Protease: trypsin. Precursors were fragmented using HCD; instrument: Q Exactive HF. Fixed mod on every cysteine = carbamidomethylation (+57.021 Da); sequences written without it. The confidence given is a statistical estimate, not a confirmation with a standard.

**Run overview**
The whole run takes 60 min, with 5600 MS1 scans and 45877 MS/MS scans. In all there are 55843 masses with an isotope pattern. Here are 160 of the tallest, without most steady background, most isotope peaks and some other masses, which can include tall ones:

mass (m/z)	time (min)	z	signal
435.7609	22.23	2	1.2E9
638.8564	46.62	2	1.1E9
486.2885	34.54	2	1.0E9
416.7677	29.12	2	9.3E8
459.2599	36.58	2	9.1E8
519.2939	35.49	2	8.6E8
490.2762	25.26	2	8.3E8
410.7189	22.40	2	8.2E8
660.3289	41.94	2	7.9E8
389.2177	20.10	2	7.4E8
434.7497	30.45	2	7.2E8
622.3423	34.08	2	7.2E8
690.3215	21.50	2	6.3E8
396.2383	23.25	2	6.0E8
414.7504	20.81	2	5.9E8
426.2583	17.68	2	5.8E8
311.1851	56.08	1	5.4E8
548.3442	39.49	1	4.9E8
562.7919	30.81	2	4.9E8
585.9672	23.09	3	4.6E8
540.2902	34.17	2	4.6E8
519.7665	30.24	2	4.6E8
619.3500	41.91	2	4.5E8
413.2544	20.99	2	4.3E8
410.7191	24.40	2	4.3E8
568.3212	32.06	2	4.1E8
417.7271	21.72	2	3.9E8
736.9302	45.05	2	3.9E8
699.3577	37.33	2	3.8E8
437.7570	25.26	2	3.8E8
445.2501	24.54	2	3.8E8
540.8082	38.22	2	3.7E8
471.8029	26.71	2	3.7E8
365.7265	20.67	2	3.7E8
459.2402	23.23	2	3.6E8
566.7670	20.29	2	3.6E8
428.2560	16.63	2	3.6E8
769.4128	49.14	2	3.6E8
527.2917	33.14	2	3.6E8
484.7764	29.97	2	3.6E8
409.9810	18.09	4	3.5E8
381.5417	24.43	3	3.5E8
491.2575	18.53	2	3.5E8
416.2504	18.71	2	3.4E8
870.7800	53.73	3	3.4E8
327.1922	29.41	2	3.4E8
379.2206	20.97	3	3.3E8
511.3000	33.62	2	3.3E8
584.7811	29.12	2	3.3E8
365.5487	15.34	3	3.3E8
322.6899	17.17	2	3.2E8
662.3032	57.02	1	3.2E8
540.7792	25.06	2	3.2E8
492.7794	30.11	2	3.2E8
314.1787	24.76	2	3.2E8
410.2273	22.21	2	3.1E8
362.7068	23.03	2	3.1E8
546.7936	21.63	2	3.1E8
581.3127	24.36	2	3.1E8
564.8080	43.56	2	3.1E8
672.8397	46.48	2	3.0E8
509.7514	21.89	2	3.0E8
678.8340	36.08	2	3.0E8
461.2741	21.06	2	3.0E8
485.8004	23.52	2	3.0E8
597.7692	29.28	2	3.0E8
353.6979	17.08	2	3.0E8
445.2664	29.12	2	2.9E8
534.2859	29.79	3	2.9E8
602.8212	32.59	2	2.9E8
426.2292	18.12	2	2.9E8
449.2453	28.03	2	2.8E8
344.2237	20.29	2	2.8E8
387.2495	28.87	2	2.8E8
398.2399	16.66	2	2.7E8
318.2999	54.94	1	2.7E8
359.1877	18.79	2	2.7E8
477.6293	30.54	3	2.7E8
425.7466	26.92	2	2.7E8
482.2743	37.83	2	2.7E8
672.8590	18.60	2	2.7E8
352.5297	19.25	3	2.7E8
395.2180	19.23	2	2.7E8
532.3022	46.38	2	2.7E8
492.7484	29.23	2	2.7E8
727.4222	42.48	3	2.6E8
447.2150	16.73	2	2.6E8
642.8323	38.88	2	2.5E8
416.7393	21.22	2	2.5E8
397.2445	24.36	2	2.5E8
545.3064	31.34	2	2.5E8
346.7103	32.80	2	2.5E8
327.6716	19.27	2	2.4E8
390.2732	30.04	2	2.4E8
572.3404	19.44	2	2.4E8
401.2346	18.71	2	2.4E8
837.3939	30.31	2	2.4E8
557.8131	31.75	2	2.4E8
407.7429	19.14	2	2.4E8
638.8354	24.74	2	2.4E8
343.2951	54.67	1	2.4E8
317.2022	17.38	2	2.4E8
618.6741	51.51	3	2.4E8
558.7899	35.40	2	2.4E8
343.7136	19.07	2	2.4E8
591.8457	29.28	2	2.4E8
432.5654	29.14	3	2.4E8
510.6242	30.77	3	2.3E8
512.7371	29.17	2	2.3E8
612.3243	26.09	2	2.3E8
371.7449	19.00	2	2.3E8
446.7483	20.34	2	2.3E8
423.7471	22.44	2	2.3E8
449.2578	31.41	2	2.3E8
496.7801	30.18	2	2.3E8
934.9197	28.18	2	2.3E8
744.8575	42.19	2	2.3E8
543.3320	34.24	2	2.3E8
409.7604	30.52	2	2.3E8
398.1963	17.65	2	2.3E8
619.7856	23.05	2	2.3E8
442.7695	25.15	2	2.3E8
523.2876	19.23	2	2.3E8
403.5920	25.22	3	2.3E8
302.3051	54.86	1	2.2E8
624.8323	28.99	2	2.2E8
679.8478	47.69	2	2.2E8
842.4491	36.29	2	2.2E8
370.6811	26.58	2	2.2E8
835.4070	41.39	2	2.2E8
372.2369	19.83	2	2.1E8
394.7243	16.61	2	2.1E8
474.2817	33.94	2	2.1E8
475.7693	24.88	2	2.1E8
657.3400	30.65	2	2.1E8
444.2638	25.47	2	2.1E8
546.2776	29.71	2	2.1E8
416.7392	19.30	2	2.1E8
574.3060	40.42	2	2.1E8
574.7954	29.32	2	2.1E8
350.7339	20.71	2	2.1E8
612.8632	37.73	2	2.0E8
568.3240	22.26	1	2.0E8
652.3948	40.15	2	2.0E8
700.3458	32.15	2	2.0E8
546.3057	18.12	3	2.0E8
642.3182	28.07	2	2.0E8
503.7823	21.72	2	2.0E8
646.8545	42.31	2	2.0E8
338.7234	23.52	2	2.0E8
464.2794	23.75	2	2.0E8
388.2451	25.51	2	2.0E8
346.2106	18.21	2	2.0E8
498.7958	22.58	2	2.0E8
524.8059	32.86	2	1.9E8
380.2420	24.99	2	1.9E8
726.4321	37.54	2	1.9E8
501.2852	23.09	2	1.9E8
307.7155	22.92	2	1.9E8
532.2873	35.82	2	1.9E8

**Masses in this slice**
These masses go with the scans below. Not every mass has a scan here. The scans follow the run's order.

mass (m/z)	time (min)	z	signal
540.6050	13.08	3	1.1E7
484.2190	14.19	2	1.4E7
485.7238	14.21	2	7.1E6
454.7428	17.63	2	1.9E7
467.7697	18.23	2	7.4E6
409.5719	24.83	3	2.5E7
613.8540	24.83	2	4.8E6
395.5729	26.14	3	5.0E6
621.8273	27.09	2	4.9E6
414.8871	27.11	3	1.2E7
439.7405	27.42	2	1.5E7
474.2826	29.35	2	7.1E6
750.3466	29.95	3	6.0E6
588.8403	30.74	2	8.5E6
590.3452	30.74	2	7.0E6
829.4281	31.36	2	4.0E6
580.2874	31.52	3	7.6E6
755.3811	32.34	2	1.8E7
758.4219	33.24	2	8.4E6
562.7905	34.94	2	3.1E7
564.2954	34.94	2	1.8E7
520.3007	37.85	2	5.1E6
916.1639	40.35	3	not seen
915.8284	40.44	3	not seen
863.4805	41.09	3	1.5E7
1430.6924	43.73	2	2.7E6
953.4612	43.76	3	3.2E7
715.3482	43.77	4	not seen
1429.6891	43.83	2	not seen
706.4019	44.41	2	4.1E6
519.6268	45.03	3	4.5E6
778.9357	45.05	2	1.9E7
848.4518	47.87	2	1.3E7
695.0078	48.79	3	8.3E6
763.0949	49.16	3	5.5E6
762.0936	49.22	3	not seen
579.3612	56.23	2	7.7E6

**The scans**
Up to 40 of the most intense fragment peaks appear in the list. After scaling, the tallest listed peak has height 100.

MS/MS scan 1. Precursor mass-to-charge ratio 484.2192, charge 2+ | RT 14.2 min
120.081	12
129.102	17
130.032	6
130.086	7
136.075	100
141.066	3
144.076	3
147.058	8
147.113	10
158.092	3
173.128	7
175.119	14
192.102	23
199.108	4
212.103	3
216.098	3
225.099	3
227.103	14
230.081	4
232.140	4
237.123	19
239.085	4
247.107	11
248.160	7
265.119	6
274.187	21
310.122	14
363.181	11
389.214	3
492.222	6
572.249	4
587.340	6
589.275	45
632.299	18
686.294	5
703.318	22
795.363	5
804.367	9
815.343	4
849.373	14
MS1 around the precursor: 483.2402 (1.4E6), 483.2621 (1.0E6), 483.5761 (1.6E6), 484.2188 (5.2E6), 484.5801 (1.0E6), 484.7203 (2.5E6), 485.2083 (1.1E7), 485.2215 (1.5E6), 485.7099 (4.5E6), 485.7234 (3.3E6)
What each peak is: 175.12 (y1) | 232.14 (y2) | 363.18 (y3) | 492.22 (y4) | 589.28 (y5) | 703.32 (y6) | 804.37 (y7) | 265.12 (b2) | 158.09 (y1-17) | 572.25 (y5-17) | 686.29 (y6-17) | 247.11 (b2-18) | 237.12 (a2) | 199.11 (internal-PE-28) | 212.10 (internal-NP) | 216.10 (internal-TN) | 227.10 (internal-PE) | 136.08 (imm Y)
Proposed peptides:
1) YTNPEMGR (99%)

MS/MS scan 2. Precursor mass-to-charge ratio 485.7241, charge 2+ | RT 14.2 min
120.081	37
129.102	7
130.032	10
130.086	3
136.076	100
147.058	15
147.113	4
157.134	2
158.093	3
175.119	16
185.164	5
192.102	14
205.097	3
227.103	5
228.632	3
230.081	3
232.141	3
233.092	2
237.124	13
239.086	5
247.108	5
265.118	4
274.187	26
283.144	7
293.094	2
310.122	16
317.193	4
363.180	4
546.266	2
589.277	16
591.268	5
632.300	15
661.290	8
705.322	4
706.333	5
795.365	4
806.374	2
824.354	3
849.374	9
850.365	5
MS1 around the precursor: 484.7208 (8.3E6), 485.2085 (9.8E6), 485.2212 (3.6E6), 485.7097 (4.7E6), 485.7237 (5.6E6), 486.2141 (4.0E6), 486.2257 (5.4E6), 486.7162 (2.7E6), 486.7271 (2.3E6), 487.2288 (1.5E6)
What each peak is: 175.12 (y1) | 232.14 (y2) | 363.18 (y3) | 589.28 (y5) | 265.12 (b2) | 158.09 (y1-17) | 247.11 (b2-18) | 237.12 (a2) | 227.10 (internal-PE) | 136.08 (imm Y)
Proposed peptides:
1) YTNPEMGR picked at isotope +3 (98%)

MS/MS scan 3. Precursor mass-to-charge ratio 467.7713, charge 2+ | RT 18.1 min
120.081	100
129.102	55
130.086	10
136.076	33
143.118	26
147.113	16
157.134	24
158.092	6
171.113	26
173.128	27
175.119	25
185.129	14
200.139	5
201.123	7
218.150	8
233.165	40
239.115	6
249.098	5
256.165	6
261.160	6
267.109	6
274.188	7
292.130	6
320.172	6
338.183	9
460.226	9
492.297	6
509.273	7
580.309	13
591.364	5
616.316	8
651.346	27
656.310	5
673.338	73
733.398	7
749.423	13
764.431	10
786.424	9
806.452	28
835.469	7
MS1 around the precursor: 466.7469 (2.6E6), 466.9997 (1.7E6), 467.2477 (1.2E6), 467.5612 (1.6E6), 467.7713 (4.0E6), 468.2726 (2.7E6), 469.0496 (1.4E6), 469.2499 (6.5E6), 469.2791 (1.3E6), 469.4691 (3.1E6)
What each peak is: 147.11 (y1) | 218.15 (y2) | 509.27 (y4) | 580.31 (y5) | 651.35 (y6) | 764.43 (y7) | 835.47 (y8) | 171.11 (b2) | 129.10 (y1-18) | 130.09 (y1-17) | 200.14 (y2-18) | 201.12 (y2-17) | 143.12 (a2) | 256.17 (internal-AIA) | 136.08 (imm Y)
Proposed peptides:
1) VAIAAYQAK (99%)

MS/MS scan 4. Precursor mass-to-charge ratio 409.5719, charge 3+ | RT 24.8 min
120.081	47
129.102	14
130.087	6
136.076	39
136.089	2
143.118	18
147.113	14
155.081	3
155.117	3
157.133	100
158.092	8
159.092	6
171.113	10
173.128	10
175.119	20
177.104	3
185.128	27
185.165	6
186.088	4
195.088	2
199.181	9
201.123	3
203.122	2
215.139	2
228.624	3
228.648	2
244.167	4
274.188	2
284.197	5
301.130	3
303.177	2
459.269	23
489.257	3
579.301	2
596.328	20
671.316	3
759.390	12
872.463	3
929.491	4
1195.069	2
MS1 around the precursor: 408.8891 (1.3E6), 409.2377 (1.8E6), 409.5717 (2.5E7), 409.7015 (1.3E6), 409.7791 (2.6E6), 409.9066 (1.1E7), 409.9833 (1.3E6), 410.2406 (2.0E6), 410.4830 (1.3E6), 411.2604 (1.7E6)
What each peak is: 175.12 (y1) | 274.19 (y2) | 459.27 (y4) | 596.33 (y5) | 759.39 (y6) | 872.46 (y7) | 929.49 (y8) | 185.13 (b2) | 158.09 (y1-17) | 579.30 (y5-17) | 157.13 (a2) | 143.12 (internal-IG-28) | 171.11 (internal-IG) | 186.09 (internal-GQ) | 195.09 (internal-HG) | 284.20 (internal-LIG) | 301.13 (internal-YH) | 136.08 (imm Y)
Proposed peptides:
1) ALIGLYHGQVR (99%)

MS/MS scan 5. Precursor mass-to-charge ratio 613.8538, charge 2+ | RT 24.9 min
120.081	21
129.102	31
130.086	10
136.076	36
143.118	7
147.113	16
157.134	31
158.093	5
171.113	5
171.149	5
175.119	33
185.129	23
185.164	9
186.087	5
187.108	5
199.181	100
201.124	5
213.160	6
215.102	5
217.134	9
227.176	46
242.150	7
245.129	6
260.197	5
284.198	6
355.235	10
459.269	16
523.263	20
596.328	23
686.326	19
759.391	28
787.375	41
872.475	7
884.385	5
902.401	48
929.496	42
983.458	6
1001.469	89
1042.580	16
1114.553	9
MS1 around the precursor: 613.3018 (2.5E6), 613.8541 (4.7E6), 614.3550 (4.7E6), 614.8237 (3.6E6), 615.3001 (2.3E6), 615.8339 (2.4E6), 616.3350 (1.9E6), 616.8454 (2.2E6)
The same neutral mass as scan 4, in a different charge state and at about the same time. Recurring here: that scan's b2, y1, y4, y5, y6, y7 and y8.
What each peak is: 175.12 (y1) | 459.27 (y4) | 596.33 (y5) | 759.39 (y6) | 872.48 (y7) | 929.50 (y8) | 1042.58 (y9) | 185.13 (b2) | 355.24 (b4) | 158.09 (y1-17) | 157.13 (a2) | 284.20 (internal-LIG) | 136.08 (imm Y)
Proposed peptides:
1) ALIGLYHGQVR (99%)

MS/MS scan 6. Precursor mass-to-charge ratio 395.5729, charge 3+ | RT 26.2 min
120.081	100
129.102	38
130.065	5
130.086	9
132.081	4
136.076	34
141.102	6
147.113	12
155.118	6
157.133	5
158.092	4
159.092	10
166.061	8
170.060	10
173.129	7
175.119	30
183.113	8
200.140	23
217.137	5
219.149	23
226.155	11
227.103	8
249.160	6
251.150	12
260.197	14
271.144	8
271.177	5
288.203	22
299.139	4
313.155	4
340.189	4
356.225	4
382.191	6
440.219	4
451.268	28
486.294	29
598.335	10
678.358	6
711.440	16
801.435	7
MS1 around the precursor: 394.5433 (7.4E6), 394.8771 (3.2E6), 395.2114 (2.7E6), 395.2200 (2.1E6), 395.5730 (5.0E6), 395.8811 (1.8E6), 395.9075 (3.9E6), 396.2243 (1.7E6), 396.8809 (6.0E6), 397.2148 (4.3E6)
What each peak is: 147.11 (y1) | 260.20 (y2) | 486.29 (y4) | 711.44 (y6) | 356.23 (y6^2) | 129.10 (y1-18) | 130.09 (y1-17) | 200.14 (a2) | 340.19 (internal-PEI) | 120.08 (imm F)
Proposed peptides:
1) NLFVPKPEIK (90%)

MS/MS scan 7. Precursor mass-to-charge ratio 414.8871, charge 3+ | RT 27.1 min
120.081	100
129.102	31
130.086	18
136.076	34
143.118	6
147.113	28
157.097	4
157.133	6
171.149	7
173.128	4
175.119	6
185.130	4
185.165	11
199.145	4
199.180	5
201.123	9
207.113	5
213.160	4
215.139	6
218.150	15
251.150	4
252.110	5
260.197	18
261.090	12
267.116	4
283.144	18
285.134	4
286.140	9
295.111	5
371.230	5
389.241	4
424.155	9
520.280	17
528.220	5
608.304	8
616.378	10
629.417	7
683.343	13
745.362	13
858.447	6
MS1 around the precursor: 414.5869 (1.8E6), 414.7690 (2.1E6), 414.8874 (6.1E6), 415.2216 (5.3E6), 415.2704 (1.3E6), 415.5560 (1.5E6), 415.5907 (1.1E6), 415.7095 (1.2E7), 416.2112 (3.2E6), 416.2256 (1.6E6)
What each peak is: 147.11 (y1) | 218.15 (y2) | 608.30 (y5) | 745.36 (y6) | 858.45 (y7) | 157.10 (b2) | 130.09 (y1-17) | 201.12 (y2-17) | 129.10 (a2) | 251.15 (internal-LH) | 252.11 (internal-HN) | 286.14 (internal-GDI) | 528.22 (internal-HNFE) | 120.08 (imm F)
Proposed peptides:
1) VGDILHNFEAK (99%)

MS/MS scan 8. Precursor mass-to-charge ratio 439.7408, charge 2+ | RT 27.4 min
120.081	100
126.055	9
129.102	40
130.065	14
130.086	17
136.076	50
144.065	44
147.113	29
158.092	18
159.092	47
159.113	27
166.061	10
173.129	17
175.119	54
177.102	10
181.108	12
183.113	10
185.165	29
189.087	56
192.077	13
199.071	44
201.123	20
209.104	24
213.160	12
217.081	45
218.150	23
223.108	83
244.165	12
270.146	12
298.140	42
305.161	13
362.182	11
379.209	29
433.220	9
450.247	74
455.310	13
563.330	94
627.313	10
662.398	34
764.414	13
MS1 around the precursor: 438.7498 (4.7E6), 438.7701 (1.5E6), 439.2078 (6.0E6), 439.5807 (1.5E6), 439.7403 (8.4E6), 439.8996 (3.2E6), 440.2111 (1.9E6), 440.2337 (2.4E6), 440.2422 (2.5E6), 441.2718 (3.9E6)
What each peak is: 175.12 (y1) | 379.21 (y3) | 450.25 (y4) | 563.33 (y5) | 662.40 (y6) | 217.08 (b2) | 158.09 (y1-17) | 305.16 (y2-17) | 362.18 (y3-17) | 433.22 (y4-17) | 199.07 (b2-18) | 298.14 (b3-18) | 189.09 (a2) | 173.13 (internal-TV-28) | 183.11 (internal-TV-18) | 185.17 (internal-VL-28) | 201.12 (internal-TV) | 213.16 (internal-VL) | 120.08 (imm F)
Proposed peptides:
1) DTVLAGFR (99%)

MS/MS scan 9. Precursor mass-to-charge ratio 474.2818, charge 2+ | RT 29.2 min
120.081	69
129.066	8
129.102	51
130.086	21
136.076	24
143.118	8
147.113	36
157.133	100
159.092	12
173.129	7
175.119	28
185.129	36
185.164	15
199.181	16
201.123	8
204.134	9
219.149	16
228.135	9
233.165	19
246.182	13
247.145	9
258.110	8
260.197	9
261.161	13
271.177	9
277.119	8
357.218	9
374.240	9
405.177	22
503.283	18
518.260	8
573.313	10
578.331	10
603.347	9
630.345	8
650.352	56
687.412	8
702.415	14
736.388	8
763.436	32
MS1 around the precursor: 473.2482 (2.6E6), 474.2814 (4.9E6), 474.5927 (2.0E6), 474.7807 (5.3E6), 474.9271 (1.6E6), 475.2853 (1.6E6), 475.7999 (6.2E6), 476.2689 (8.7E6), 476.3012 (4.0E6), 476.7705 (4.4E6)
What each peak is: 147.11 (y1) | 246.18 (y2) | 374.24 (y3) | 503.28 (y4) | 650.35 (y5) | 763.44 (y6) | 185.13 (b2) | 129.10 (y1-18) | 130.09 (y1-17) | 357.22 (y3-17) | 157.13 (a2) | 228.14 (internal-QV) | 233.17 (internal-IF-28) | 258.11 (internal-EQ) | 261.16 (internal-IF) | 277.12 (internal-FE) | 405.18 (internal-FEQ) | 518.26 (internal-IFEQ) | 120.08 (imm F)
Proposed peptides:
1) ALIFEQVK (99%)

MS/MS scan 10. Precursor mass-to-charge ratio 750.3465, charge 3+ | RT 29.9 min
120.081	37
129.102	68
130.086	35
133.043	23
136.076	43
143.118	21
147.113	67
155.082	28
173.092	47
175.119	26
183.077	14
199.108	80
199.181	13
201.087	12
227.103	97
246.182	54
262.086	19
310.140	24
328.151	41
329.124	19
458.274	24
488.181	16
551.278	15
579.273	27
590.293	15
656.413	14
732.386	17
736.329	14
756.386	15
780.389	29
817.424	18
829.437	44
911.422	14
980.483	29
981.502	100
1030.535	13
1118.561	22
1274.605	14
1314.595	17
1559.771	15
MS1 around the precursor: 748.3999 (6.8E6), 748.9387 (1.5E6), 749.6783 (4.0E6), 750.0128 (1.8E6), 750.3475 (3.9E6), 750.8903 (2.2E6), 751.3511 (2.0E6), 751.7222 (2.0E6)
What each peak is: 147.11 (y1) | 246.18 (y2) | 756.39 (y6) | 981.50 (y8) | 1118.56 (y9) | 1559.77 (y13) | 780.39 (y13^2) | 201.09 (b2) | 129.10 (y1-18) | 130.09 (y1-17) | 551.28 (y9-17^2) | 183.08 (b2-18) | 173.09 (a2) | 199.11 (internal-PE-28) | 227.10 (internal-PE) | 262.09 (internal-TC) | 310.14 (internal-PET-18) | 328.15 (internal-PET) | 488.18 (internal-PETC) | 579.27 (internal-PACLH) | 736.33 (internal-PQAYFE) | 120.08 (imm F) | 133.04 (imm C(cam)) | 136.08 (imm Y)
Proposed peptides:
1) EAPETCPACLHPQAYFEVK picked at isotope +2 (90%)

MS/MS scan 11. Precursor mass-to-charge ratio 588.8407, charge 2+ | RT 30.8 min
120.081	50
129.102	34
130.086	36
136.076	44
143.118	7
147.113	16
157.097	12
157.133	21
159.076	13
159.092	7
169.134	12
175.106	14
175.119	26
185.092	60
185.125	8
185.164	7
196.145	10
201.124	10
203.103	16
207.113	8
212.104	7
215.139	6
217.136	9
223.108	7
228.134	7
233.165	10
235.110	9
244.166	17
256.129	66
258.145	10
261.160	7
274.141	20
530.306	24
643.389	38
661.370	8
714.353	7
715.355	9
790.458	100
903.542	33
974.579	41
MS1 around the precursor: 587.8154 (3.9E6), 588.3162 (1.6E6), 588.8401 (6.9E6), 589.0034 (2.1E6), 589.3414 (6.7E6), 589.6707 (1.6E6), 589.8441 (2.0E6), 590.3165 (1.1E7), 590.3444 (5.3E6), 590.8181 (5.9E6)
What each peak is: 175.12 (y1) | 530.31 (y4) | 643.39 (y5) | 790.46 (y6) | 903.54 (y7) | 974.58 (y8) | 203.10 (b2) | 274.14 (b3) | 185.09 (b2-18) | 256.13 (b3-18) | 175.11 (a2) | 228.13 (internal-IN) | 233.17 (internal-IF-28) | 261.16 (internal-IF) | 120.08 (imm F)
Proposed peptides:
1) TTAIFINQIR (99%)

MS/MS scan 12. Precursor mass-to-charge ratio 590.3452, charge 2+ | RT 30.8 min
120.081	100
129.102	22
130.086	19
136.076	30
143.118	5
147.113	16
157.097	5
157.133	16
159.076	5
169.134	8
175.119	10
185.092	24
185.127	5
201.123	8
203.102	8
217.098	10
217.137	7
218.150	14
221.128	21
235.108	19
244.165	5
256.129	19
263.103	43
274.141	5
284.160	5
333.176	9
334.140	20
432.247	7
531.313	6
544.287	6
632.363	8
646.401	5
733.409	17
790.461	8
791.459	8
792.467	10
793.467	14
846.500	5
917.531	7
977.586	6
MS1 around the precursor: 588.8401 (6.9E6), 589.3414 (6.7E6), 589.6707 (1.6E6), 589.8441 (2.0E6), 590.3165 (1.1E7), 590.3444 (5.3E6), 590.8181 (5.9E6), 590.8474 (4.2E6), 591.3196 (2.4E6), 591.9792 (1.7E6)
What each peak is: 175.12 (y1) | 790.46 (y6) | 203.10 (b2) | 274.14 (b3) | 185.09 (b2-18) | 256.13 (b3-18) | 120.08 (imm F) | 791.46 (y6 13C) | 792.47 (y6 13C2) | 793.47 (y6 13C3)
Proposed peptides:
1) TTAIFINQIR picked at isotope +3 (60%)

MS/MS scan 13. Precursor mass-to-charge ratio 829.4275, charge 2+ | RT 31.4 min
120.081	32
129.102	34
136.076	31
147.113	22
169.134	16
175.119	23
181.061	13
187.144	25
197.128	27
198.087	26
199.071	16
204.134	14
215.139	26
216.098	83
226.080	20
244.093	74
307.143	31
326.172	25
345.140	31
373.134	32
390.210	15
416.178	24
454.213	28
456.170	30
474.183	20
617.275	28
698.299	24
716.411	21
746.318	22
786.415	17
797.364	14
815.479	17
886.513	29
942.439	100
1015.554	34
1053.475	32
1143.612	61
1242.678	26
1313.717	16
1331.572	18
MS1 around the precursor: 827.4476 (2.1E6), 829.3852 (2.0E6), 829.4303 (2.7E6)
What each peak is: 175.12 (y1) | 390.21 (y3) | 716.41 (y6) | 815.48 (y7) | 886.51 (y8) | 1015.55 (y9) | 1143.61 (y10) | 1242.68 (y11) | 1313.72 (y12) | 216.10 (b2) | 345.14 (b3) | 416.18 (b4) | 198.09 (b2-18) | 199.07 (b2-17)
Proposed peptides:
1) SQEAVQEAVNLVQSR (99%)

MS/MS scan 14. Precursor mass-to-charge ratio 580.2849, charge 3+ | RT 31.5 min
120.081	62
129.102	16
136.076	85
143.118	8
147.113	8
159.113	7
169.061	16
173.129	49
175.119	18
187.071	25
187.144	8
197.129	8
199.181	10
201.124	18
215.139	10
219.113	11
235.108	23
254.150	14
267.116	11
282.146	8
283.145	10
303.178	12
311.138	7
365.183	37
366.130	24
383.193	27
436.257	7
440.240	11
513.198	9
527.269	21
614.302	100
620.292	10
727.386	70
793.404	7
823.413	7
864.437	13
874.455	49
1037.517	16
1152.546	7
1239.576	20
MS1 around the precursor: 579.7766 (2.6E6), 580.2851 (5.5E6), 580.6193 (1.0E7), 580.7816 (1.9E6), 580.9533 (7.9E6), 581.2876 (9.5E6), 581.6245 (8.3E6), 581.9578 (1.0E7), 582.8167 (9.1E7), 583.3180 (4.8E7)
What each peak is: 175.12 (y1) | 303.18 (y3) | 440.24 (y4) | 527.27 (y5) | 614.30 (y6) | 727.39 (y7) | 874.46 (y8) | 1037.52 (y9) | 1152.55 (y10) | 1239.58 (y11) | 620.29 (y11^2) | 187.07 (b2) | 169.06 (b2-18) | 282.15 (b3-18) | 383.19 (b4-18) | 173.13 (internal-TV-28) | 187.14 (internal-LT-28) | 197.13 (internal-LT-18) | 201.12 (internal-TV) | 215.14 (internal-LT) | 283.15 (internal-YF-28) | 311.14 (internal-YF) | 366.13 (internal-SDY) | 513.20 (internal-SDYF) | 120.08 (imm F) | 136.08 (imm Y)
Proposed peptides:
1) EGLTVSDYFISSHGAR (99%)

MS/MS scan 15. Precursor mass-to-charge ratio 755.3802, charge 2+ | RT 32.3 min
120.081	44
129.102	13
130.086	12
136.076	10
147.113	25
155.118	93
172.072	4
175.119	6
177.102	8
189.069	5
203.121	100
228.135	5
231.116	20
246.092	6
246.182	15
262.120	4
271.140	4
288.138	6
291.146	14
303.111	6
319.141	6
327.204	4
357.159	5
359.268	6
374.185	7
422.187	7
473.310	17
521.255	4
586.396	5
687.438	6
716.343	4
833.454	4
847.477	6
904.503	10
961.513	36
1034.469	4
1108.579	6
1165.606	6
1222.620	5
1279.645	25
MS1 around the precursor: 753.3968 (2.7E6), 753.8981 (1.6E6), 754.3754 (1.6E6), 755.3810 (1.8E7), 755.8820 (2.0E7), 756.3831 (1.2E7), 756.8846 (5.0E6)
What each peak is: 147.11 (y1) | 246.18 (y2) | 359.27 (y3) | 473.31 (y4) | 586.40 (y5) | 687.44 (y6) | 847.48 (y7) | 904.50 (y8) | 961.51 (y9) | 1108.58 (y10) | 1165.61 (y11) | 1222.62 (y12) | 1279.65 (y13) | 231.12 (b2) | 288.14 (b3) | 129.10 (y1-18) | 130.09 (y1-17) | 203.12 (a2) | 172.07 (internal-GGG) | 189.07 (internal-MG) | 228.14 (internal-IN) | 246.09 (internal-MGG) | 262.12 (internal-GGF) | 303.11 (internal-MGGG) | 319.14 (internal-GGGF) | 327.20 (internal-NLV) | 120.08 (imm F)
Proposed peptides:
1) VMGGGFGGCTINLVK (99%)

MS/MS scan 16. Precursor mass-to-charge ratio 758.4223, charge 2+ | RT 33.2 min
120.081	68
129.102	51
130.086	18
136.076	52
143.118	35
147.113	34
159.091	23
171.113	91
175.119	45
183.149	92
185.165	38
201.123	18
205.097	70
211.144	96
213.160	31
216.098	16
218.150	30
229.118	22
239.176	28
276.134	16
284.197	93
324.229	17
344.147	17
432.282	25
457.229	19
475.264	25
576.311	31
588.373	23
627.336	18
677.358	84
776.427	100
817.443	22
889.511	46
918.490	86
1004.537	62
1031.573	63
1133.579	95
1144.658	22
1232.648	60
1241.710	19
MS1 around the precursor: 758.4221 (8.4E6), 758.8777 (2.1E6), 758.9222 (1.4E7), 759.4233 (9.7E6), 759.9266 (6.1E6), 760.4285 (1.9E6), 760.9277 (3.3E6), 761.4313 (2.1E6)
What each peak is: 175.12 (y1) | 475.26 (y5) | 576.31 (y6) | 677.36 (y7) | 776.43 (y8) | 889.51 (y9) | 1004.54 (y10) | 1133.58 (y11) | 1232.65 (y12) | 171.11 (b2) | 284.20 (b3) | 627.34 (b6) | 143.12 (a2) | 185.17 (internal-IV-28) | 201.12 (internal-VT) | 213.16 (internal-IV) | 216.10 (internal-TGG) | 229.12 (internal-VE) | 344.15 (internal-VED) | 457.23 (internal-IVED)
Proposed peptides:
1) VAIVEDIVTTGGSVR (99%)

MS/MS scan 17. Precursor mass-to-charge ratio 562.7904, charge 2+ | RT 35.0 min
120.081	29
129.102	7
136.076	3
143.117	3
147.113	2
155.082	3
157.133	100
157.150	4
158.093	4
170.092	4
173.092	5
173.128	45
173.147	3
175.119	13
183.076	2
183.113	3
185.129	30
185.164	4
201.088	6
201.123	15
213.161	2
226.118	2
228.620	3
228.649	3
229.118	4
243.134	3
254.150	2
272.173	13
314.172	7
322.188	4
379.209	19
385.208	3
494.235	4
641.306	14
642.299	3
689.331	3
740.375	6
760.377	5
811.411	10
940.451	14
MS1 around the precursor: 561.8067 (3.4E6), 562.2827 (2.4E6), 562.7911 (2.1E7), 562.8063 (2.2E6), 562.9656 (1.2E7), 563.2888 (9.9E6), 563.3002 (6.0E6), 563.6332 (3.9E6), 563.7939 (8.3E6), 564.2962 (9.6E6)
What each peak is: 175.12 (y1) | 322.19 (y2) | 379.21 (y3) | 494.24 (y4) | 641.31 (y5) | 740.38 (y6) | 811.41 (y7) | 940.45 (y8) | 185.13 (b2) | 314.17 (b3) | 385.21 (b4) | 158.09 (y1-17) | 157.13 (a2) | 173.09 (internal-EA-28) | 183.08 (internal-EA-18) | 201.09 (internal-EA) | 243.13 (internal-IE) | 120.08 (imm F)
Proposed peptides:
1) AIEAVFDGFR (99%)

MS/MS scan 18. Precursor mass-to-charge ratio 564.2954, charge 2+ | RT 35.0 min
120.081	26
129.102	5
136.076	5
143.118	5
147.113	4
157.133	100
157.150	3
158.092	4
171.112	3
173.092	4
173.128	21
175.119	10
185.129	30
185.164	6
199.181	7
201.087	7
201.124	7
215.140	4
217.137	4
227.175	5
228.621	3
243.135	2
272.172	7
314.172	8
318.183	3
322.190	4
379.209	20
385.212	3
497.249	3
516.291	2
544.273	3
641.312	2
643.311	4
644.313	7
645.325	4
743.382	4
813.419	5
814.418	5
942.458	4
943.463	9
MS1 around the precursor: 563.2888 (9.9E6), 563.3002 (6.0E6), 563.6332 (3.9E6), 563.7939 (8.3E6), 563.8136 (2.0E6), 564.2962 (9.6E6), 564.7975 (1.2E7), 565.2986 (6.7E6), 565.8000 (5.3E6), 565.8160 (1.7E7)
What each peak is: 175.12 (y1) | 322.19 (y2) | 379.21 (y3) | 641.31 (y5) | 185.13 (b2) | 314.17 (b3) | 385.21 (b4) | 158.09 (y1-17) | 157.13 (a2) | 143.12 (internal-AV-28) | 171.11 (internal-AV) | 173.09 (internal-EA-28) | 201.09 (internal-EA) | 215.14 (internal-IE-28) | 243.14 (internal-IE) | 318.18 (internal-AVF) | 120.08 (imm F)
Proposed peptides:
1) AIEAVFDGFR picked at isotope +3 (99%)

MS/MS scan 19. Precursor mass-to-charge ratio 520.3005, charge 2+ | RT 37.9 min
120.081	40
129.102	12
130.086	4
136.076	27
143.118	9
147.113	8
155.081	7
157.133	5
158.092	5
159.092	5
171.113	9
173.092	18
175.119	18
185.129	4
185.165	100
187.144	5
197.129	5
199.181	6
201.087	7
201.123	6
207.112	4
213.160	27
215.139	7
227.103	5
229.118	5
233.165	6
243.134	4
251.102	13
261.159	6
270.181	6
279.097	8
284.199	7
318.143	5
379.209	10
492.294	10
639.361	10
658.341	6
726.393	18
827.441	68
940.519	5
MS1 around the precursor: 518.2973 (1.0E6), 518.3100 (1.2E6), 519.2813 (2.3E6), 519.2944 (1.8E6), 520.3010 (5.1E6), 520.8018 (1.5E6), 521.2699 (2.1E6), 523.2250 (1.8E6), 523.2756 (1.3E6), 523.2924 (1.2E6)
What each peak is: 175.12 (y1) | 379.21 (y3) | 492.29 (y4) | 639.36 (y5) | 726.39 (y6) | 827.44 (y7) | 940.52 (y8) | 213.16 (b2) | 158.09 (y1-17) | 185.17 (a2) | 143.12 (internal-LG-28) | 171.11 (internal-LG) | 187.14 (internal-IT-28) | 197.13 (internal-IT-18) | 215.14 (internal-IT) | 233.17 (internal-FL-28) | 261.16 (internal-FL) | 120.08 (imm F)
Proposed peptides:
1) VITSFLGFR (99%)

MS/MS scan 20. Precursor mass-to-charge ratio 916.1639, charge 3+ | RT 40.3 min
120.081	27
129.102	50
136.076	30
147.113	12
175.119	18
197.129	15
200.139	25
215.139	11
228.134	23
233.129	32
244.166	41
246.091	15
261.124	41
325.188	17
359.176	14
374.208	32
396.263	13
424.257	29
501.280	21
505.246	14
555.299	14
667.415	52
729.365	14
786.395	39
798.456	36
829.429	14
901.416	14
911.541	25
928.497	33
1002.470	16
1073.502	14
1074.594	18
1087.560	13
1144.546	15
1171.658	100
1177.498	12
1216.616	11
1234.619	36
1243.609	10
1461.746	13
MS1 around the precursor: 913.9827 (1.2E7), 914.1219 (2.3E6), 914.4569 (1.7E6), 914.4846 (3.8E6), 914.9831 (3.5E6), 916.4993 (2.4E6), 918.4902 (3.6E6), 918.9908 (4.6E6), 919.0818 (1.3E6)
What each peak is: 147.11 (y1) | 244.17 (y2) | 667.42 (y7) | 798.46 (y8) | 911.54 (y9) | 1171.66 (y11) | 200.14 (b2) | 1234.62 (b12) | 1461.75 (b14) | 129.10 (y1-18) | 424.26 (b4-18) | 1087.56 (b11-18) | 1216.62 (b12-18) | 197.13 (internal-PV) | 228.13 (internal-IN) | 233.13 (internal-PY-28) | 261.12 (internal-PY) | 325.19 (internal-NLP) | 374.21 (internal-LPY) | 505.25 (internal-PYIM) | 136.08 (imm Y)
Proposed peptides:
1) AKIELSSSTSTEINLPYIMPVAGVPK picked at isotope +1 (90%)

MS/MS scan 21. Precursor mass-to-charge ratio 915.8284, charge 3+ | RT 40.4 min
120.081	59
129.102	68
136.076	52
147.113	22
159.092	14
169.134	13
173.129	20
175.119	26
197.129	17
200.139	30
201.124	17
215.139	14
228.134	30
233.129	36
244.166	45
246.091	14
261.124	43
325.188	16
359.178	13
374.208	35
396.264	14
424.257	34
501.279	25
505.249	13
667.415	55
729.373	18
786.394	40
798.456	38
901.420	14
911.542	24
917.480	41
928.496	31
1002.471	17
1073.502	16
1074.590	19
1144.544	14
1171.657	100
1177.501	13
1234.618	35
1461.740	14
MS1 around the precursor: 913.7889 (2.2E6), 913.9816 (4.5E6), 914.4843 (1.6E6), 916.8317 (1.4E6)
What each peak is: 147.11 (y1) | 244.17 (y2) | 667.42 (y7) | 798.46 (y8) | 911.54 (y9) | 1074.59 (y10) | 1171.66 (y11) | 200.14 (b2) | 1234.62 (b12) | 1461.74 (b14) | 129.10 (y1-18) | 424.26 (b4-18) | 169.13 (internal-PV-28) | 173.13 (internal-LS-28) | 197.13 (internal-PV) | 201.12 (internal-LS) | 228.13 (internal-IN) | 233.13 (internal-PY-28) | 261.12 (internal-PY) | 325.19 (internal-NLP) | 374.21 (internal-LPY) | 505.25 (internal-PYIM) | 136.08 (imm Y)
Proposed peptides:
1) AKIELSSSTSTEINLPYIMPVAGVPK (90%)

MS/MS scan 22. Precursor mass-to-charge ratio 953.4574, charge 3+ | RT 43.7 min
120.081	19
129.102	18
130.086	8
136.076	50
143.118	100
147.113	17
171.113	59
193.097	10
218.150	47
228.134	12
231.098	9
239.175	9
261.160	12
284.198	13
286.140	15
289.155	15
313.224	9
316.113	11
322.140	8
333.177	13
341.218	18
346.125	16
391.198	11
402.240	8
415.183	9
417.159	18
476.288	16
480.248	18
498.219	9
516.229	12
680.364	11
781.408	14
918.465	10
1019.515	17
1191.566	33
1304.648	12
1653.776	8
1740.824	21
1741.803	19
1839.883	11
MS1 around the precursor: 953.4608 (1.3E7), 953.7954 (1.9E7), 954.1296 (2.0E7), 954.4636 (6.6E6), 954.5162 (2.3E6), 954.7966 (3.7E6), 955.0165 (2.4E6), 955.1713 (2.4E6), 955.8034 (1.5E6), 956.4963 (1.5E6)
What each peak is: 147.11 (y1) | 218.15 (y2) | 333.18 (y3) | 480.25 (y4) | 680.36 (y6) | 781.41 (y7) | 918.47 (y8) | 1191.57 (y11) | 1304.65 (y12) | 1653.78 (y15) | 1740.82 (y16) | 171.11 (b2) | 284.20 (b3) | 341.22 (b4) | 1019.52 (b10) | 1839.88 (b18) | 129.10 (y1-18) | 130.09 (y1-17) | 143.12 (a2) | 313.22 (a4) | 231.10 (internal-TE) | 261.16 (internal-FL) | 286.14 (internal-DAV) | 316.11 (internal-EDA) | 322.14 (internal-GYT) | 346.13 (internal-TED) | 415.18 (internal-EDAV) | 417.16 (internal-TEDA) | 120.08 (imm F) | 136.08 (imm Y)
Proposed peptides:
1) GILGYTEDAVVSSDFLGDTHTSIFDAK (90%)

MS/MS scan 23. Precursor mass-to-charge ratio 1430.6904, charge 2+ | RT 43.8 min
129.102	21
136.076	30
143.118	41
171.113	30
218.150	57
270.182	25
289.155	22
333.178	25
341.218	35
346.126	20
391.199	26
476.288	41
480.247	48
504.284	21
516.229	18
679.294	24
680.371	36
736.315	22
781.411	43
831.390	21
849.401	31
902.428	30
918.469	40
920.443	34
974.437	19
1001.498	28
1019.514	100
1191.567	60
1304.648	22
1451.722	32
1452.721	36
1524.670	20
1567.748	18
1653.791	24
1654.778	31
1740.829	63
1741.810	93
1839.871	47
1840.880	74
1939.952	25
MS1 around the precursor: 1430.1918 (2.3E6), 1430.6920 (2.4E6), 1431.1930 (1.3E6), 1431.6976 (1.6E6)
What each peak is: 218.15 (y2) | 333.18 (y3) | 480.25 (y4) | 680.37 (y6) | 781.41 (y7) | 918.47 (y8) | 1191.57 (y11) | 1304.65 (y12) | 1451.72 (y13) | 1653.79 (y15) | 1740.83 (y16) | 171.11 (b2) | 341.22 (b4) | 504.28 (b5) | 849.40 (b8) | 920.44 (b9) | 1019.51 (b10) | 1839.87 (b18) | 129.10 (y1-18) | 831.39 (b8-18) | 902.43 (b9-18) | 1001.50 (b10-18) | 143.12 (a2) | 476.29 (a5) | 270.18 (internal-AVV) | 346.13 (internal-TED) | 136.08 (imm Y) | 1452.72 (y13 13C) | 1840.88 (b18 13C)
Proposed peptides:
1) GILGYTEDAVVSSDFLGDTHTSIFDAK picked at isotope +2 (99%)

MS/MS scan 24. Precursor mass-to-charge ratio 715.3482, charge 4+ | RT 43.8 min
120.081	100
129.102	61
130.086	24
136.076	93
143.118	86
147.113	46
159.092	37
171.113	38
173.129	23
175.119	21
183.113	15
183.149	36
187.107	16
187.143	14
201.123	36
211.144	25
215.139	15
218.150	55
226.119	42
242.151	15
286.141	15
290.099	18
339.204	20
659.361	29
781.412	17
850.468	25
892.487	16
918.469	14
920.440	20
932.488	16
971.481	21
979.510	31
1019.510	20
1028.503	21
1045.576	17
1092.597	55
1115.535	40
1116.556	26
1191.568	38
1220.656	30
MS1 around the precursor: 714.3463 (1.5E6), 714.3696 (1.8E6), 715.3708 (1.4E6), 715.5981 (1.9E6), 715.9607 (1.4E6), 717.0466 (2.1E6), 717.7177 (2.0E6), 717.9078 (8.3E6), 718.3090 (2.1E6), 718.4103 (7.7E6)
The same neutral mass as scan 22, in a different charge state and at about the same time. Shared peaks include that scan's b2, b10, y1, y2, y7, y8 and y11.
What each peak is: 147.11 (y1) | 218.15 (y2) | 781.41 (y7) | 918.47 (y8) | 1191.57 (y11) | 171.11 (b2) | 920.44 (b9) | 1019.51 (b10) | 129.10 (y1-18) | 130.09 (y1-17) | 201.12 (y2-17) | 143.12 (a2) | 187.11 (internal-VS) | 286.14 (internal-DAV) | 290.10 (internal-SSD) | 120.08 (imm F) | 136.08 (imm Y)
Proposed peptides:
1) GILGYTEDAVVSSDFLGDTHTSIFDAK (90%)

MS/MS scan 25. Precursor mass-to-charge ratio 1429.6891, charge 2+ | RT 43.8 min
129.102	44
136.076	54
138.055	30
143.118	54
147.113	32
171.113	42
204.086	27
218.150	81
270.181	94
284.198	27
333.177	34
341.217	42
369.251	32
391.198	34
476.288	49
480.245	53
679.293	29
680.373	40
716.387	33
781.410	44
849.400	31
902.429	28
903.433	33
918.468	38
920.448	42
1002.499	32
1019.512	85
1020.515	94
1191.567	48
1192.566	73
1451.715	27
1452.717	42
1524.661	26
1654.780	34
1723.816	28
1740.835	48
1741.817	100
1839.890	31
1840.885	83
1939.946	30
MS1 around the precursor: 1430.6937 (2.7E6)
Same neutral mass as scan 24, at another charge and at about the same time. Shared peaks include scan 24's b2, b9, b10, y1, y2, y7, y8 and y11.
What each peak is: 147.11 (y1) | 218.15 (y2) | 333.18 (y3) | 480.25 (y4) | 680.37 (y6) | 781.41 (y7) | 918.47 (y8) | 1191.57 (y11) | 1451.72 (y13) | 1740.84 (y16) | 171.11 (b2) | 284.20 (b3) | 341.22 (b4) | 849.40 (b8) | 920.45 (b9) | 1019.51 (b10) | 1839.89 (b18) | 129.10 (y1-18) | 1002.50 (y9-17) | 902.43 (b9-18) | 143.12 (a2) | 270.18 (internal-AVV) | 136.08 (imm Y) | 1020.52 (b10 13C) | 1452.72 (y13 13C)
Proposed peptides:
1) GILGYTEDAVVSSDFLGDTHTSIFDAK (99%)

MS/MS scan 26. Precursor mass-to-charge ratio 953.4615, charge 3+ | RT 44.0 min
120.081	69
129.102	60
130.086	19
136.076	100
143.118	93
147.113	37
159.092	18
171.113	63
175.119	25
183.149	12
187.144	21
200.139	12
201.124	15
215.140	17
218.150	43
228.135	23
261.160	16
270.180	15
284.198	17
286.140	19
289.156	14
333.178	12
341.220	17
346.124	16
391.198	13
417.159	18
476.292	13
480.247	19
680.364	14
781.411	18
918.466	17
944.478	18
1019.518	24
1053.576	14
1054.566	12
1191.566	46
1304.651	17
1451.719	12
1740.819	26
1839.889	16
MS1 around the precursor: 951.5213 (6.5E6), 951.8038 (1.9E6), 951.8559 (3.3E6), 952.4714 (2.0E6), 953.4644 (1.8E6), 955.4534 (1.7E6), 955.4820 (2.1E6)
The same neutral mass as scan 25, at another charge and at about the same time. Shared peaks include that scan's y3, y4, y6, y7, y8, y11, y13 and y16.
What each peak is: 147.11 (y1) | 218.15 (y2) | 333.18 (y3) | 480.25 (y4) | 680.36 (y6) | 781.41 (y7) | 918.47 (y8) | 1191.57 (y11) | 1304.65 (y12) | 1451.72 (y13) | 1740.82 (y16) | 171.11 (b2) | 284.20 (b3) | 341.22 (b4) | 129.10 (y1-18) | 130.09 (y1-17) | 200.14 (y2-18) | 201.12 (y2-17) | 143.12 (a2) | 261.16 (internal-FL) | 270.18 (internal-AVV) | 286.14 (internal-DAV) | 346.12 (internal-TED) | 417.16 (internal-TEDA) | 120.08 (imm F) | 136.08 (imm Y)
Proposed peptides:
1) GILGYTEDAVVSSDFLGDTHTSIFDAK (99%)

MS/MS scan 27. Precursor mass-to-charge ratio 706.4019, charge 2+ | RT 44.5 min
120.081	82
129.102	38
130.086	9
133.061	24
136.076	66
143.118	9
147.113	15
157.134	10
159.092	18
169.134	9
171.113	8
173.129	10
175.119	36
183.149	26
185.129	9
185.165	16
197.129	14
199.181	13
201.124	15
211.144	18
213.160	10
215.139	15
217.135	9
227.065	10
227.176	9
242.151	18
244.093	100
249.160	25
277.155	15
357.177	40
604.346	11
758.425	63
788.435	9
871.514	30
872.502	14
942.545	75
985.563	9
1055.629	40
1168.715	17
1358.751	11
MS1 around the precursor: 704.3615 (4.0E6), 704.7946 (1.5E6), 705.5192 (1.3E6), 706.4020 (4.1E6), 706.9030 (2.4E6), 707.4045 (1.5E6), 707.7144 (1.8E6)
What each peak is: 175.12 (y1) | 758.43 (y6) | 871.51 (y7) | 942.55 (y8) | 1055.63 (y9) | 1168.72 (y10) | 244.09 (b2) | 357.18 (b3) | 227.07 (b2-17) | 157.13 (internal-IA-28) | 183.15 (internal-LP-28) | 185.13 (internal-IA) | 199.18 (internal-LI-28) | 211.14 (internal-LP) | 227.18 (internal-LI) | 242.15 (internal-QL)
Proposed peptides:
1) DQLIALPIIMER (99%)

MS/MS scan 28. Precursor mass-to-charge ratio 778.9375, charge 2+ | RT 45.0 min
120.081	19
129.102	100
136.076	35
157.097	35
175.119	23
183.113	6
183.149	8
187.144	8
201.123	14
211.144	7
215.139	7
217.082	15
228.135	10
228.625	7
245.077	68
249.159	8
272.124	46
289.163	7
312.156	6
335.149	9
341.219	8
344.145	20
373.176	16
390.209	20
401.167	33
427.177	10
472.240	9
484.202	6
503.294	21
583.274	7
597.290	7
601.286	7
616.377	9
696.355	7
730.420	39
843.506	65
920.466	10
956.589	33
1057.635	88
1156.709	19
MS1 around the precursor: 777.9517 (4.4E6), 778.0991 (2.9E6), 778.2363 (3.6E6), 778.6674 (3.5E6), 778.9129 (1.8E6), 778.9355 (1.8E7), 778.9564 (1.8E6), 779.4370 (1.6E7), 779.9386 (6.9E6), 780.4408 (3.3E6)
What each peak is: 175.12 (y1) | 289.16 (y2) | 390.21 (y3) | 503.29 (y4) | 616.38 (y5) | 730.42 (y6) | 843.51 (y7) | 956.59 (y8) | 1057.64 (y9) | 1156.71 (y10) | 157.10 (b2) | 272.12 (b3) | 401.17 (b4) | 601.29 (b6) | 583.27 (b6-18) | 696.36 (b7-18) | 129.10 (a2) | 183.11 (internal-VT-18) | 187.14 (internal-TI-28) | 201.12 (internal-VT) | 215.14 (internal-TI) | 217.08 (internal-DE-28) | 228.14 (internal-IN) | 245.08 (internal-DE) | 341.22 (internal-IIN) | 344.15 (internal-VDE)
Proposed peptides:
1) GVDEVTIINILTNR (99%)

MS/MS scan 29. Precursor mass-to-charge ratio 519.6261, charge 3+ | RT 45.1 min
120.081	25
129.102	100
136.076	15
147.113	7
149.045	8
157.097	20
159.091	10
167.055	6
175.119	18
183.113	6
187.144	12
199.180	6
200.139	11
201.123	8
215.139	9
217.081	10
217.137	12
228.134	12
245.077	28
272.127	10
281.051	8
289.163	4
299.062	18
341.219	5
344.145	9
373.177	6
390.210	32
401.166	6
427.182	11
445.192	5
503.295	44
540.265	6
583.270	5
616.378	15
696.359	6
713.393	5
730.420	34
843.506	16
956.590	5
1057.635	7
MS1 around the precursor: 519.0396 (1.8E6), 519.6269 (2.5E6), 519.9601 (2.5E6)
Same neutral mass as scan 28, at another charge and at about the same time. The peaks in common include scan 28's y2, y3, y4, y5, y6, y7, y8 and y9.
What each peak is: 175.12 (y1) | 289.16 (y2) | 390.21 (y3) | 503.30 (y4) | 616.38 (y5) | 730.42 (y6) | 843.51 (y7) | 956.59 (y8) | 1057.64 (y9) | 157.10 (b2) | 272.13 (b3) | 401.17 (b4) | 713.39 (y6-17) | 583.27 (b6-18) | 696.36 (b7-18) | 129.10 (a2) | 183.11 (internal-VT-18) | 187.14 (internal-TI-28) | 200.14 (internal-IN-28) | 201.12 (internal-VT) | 215.14 (internal-TI) | 217.08 (internal-DE-28) | 228.13 (internal-IN) | 245.08 (internal-DE) | 341.22 (internal-IIN) | 344.15 (internal-VDE) | 445.19 (internal-DEVT)
Proposed peptides:
1) GVDEVTIINILTNR (99%)

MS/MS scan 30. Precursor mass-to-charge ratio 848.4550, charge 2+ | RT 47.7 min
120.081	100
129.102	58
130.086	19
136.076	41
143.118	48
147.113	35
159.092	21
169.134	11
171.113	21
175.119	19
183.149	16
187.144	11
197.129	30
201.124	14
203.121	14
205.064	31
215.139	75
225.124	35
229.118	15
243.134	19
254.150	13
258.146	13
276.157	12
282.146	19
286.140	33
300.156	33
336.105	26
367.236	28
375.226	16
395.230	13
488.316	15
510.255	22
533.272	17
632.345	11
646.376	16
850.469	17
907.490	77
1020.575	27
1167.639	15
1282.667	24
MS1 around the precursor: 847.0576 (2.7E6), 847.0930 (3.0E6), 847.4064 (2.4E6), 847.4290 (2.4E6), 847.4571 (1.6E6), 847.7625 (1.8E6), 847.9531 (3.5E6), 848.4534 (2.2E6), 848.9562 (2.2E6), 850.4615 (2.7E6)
What each peak is: 147.11 (y1) | 276.16 (y2) | 375.23 (y3) | 488.32 (y4) | 646.38 (y6) | 850.47 (y8) | 907.49 (y9) | 1020.58 (y10) | 1167.64 (y11) | 1282.67 (y12) | 243.13 (b2) | 300.16 (b3) | 129.10 (y1-18) | 130.09 (y1-17) | 258.15 (y2-18) | 225.12 (b2-18) | 282.15 (b3-18) | 395.23 (b4-18) | 510.26 (b5-18) | 215.14 (a2) | 143.12 (internal-IG-28) | 171.11 (internal-IG) | 201.12 (internal-ID-28) | 229.12 (internal-ID) | 286.14 (internal-GID) | 120.08 (imm F)
Proposed peptides:
1) EIGIDFIGGFSALVEK picked at isotope +1 (99%)

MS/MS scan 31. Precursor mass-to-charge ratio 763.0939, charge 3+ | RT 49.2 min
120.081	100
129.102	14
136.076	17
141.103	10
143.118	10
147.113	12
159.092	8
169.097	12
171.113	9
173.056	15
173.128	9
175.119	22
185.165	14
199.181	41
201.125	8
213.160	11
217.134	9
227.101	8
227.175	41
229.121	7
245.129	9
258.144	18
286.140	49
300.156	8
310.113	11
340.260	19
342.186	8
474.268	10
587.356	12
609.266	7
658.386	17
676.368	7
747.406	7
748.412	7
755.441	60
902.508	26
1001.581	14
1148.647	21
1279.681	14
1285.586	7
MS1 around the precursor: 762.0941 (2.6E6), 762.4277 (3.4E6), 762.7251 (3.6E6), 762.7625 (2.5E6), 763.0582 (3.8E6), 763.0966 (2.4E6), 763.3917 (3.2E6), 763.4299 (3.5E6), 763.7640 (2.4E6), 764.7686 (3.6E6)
What each peak is: 147.11 (y1) | 676.37 (y6) | 747.41 (y7) | 227.18 (b2) | 340.26 (b3) | 129.10 (y1-18) | 199.18 (a2) | 748.41 (y7 13C)
Proposed peptides:
1) LLLVVDPMLATGGSAVAAVDMLK picked at isotope +3 (60%)

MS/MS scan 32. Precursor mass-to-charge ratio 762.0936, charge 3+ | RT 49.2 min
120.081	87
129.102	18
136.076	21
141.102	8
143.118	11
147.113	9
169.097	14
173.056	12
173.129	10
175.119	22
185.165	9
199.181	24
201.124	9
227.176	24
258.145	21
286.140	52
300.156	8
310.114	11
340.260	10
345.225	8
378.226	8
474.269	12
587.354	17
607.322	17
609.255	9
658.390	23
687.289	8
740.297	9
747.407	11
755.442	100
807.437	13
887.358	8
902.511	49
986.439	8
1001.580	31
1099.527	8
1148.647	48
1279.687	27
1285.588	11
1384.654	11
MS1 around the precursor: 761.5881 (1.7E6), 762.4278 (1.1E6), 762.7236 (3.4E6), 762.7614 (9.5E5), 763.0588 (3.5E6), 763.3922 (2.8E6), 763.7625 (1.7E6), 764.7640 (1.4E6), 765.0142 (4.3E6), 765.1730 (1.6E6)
What each peak is: 147.11 (y1) | 747.41 (y7) | 227.18 (b2) | 340.26 (b3) | 129.10 (y1-18) | 807.44 (y17-18^2) | 199.18 (a2)
Proposed peptides:
1) LLLVVDPMLATGGSAVAAVDMLK (60%)
Probably co-isolated: DGLLDAIGDHMFVFPAIEVAR [z=3] - 173.06 (b2) | 175.12 (y1) | 286.14 (b3) | 345.23 (y3) | 474.27 (y4) | 587.35 (y5) | 658.39 (y6) | 755.44 (y7) | 902.51 (y8) | 1001.58 (y9) | 1148.65 (y10) | 1279.69 (y11) | 1285.59 (b12) | 1384.65 (b13)

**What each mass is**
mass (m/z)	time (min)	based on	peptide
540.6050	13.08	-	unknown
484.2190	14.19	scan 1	YTNPEMGR
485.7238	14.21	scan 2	YTNPEMGR picked at isotope +3
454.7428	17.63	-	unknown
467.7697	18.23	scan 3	VAIAAYQAK
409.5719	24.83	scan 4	ALIGLYHGQVR
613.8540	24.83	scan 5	ALIGLYHGQVR
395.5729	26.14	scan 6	NLFVPKPEIK
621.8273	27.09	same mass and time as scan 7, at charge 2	VGDILHNFEAK
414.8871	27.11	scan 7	VGDILHNFEAK
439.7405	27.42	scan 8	DTVLAGFR
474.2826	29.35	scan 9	ALIFEQVK
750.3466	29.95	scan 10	EAPETCPACLHPQAYFEVK picked at isotope +2
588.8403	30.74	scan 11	TTAIFINQIR
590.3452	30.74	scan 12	TTAIFINQIR picked at isotope +3 (uncertain)
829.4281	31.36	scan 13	SQEAVQEAVNLVQSR
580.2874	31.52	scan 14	EGLTVSDYFISSHGAR
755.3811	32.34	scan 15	VMGGGFGGCTINLVK
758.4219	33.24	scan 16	VAIVEDIVTTGGSVR
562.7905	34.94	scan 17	AIEAVFDGFR
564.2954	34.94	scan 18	AIEAVFDGFR picked at isotope +3
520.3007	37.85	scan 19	VITSFLGFR
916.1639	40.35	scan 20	AKIELSSSTSTEINLPYIMPVAGVPK picked at isotope +1
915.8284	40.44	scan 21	AKIELSSSTSTEINLPYIMPVAGVPK
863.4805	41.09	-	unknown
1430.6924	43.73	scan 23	GILGYTEDAVVSSDFLGDTHTSIFDAK picked at isotope +2
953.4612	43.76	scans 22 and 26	GILGYTEDAVVSSDFLGDTHTSIFDAK
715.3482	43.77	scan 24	GILGYTEDAVVSSDFLGDTHTSIFDAK
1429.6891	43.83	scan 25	GILGYTEDAVVSSDFLGDTHTSIFDAK
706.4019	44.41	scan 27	DQLIALPIIMER
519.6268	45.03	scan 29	GVDEVTIINILTNR
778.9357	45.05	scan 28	GVDEVTIINILTNR
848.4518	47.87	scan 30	EIGIDFIGGFSALVEK picked at isotope +1
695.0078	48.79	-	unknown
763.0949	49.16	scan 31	LLLVVDPMLATGGSAVAAVDMLK picked at isotope +3 (uncertain)
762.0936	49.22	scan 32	LLLVVDPMLATGGSAVAAVDMLK (uncertain)
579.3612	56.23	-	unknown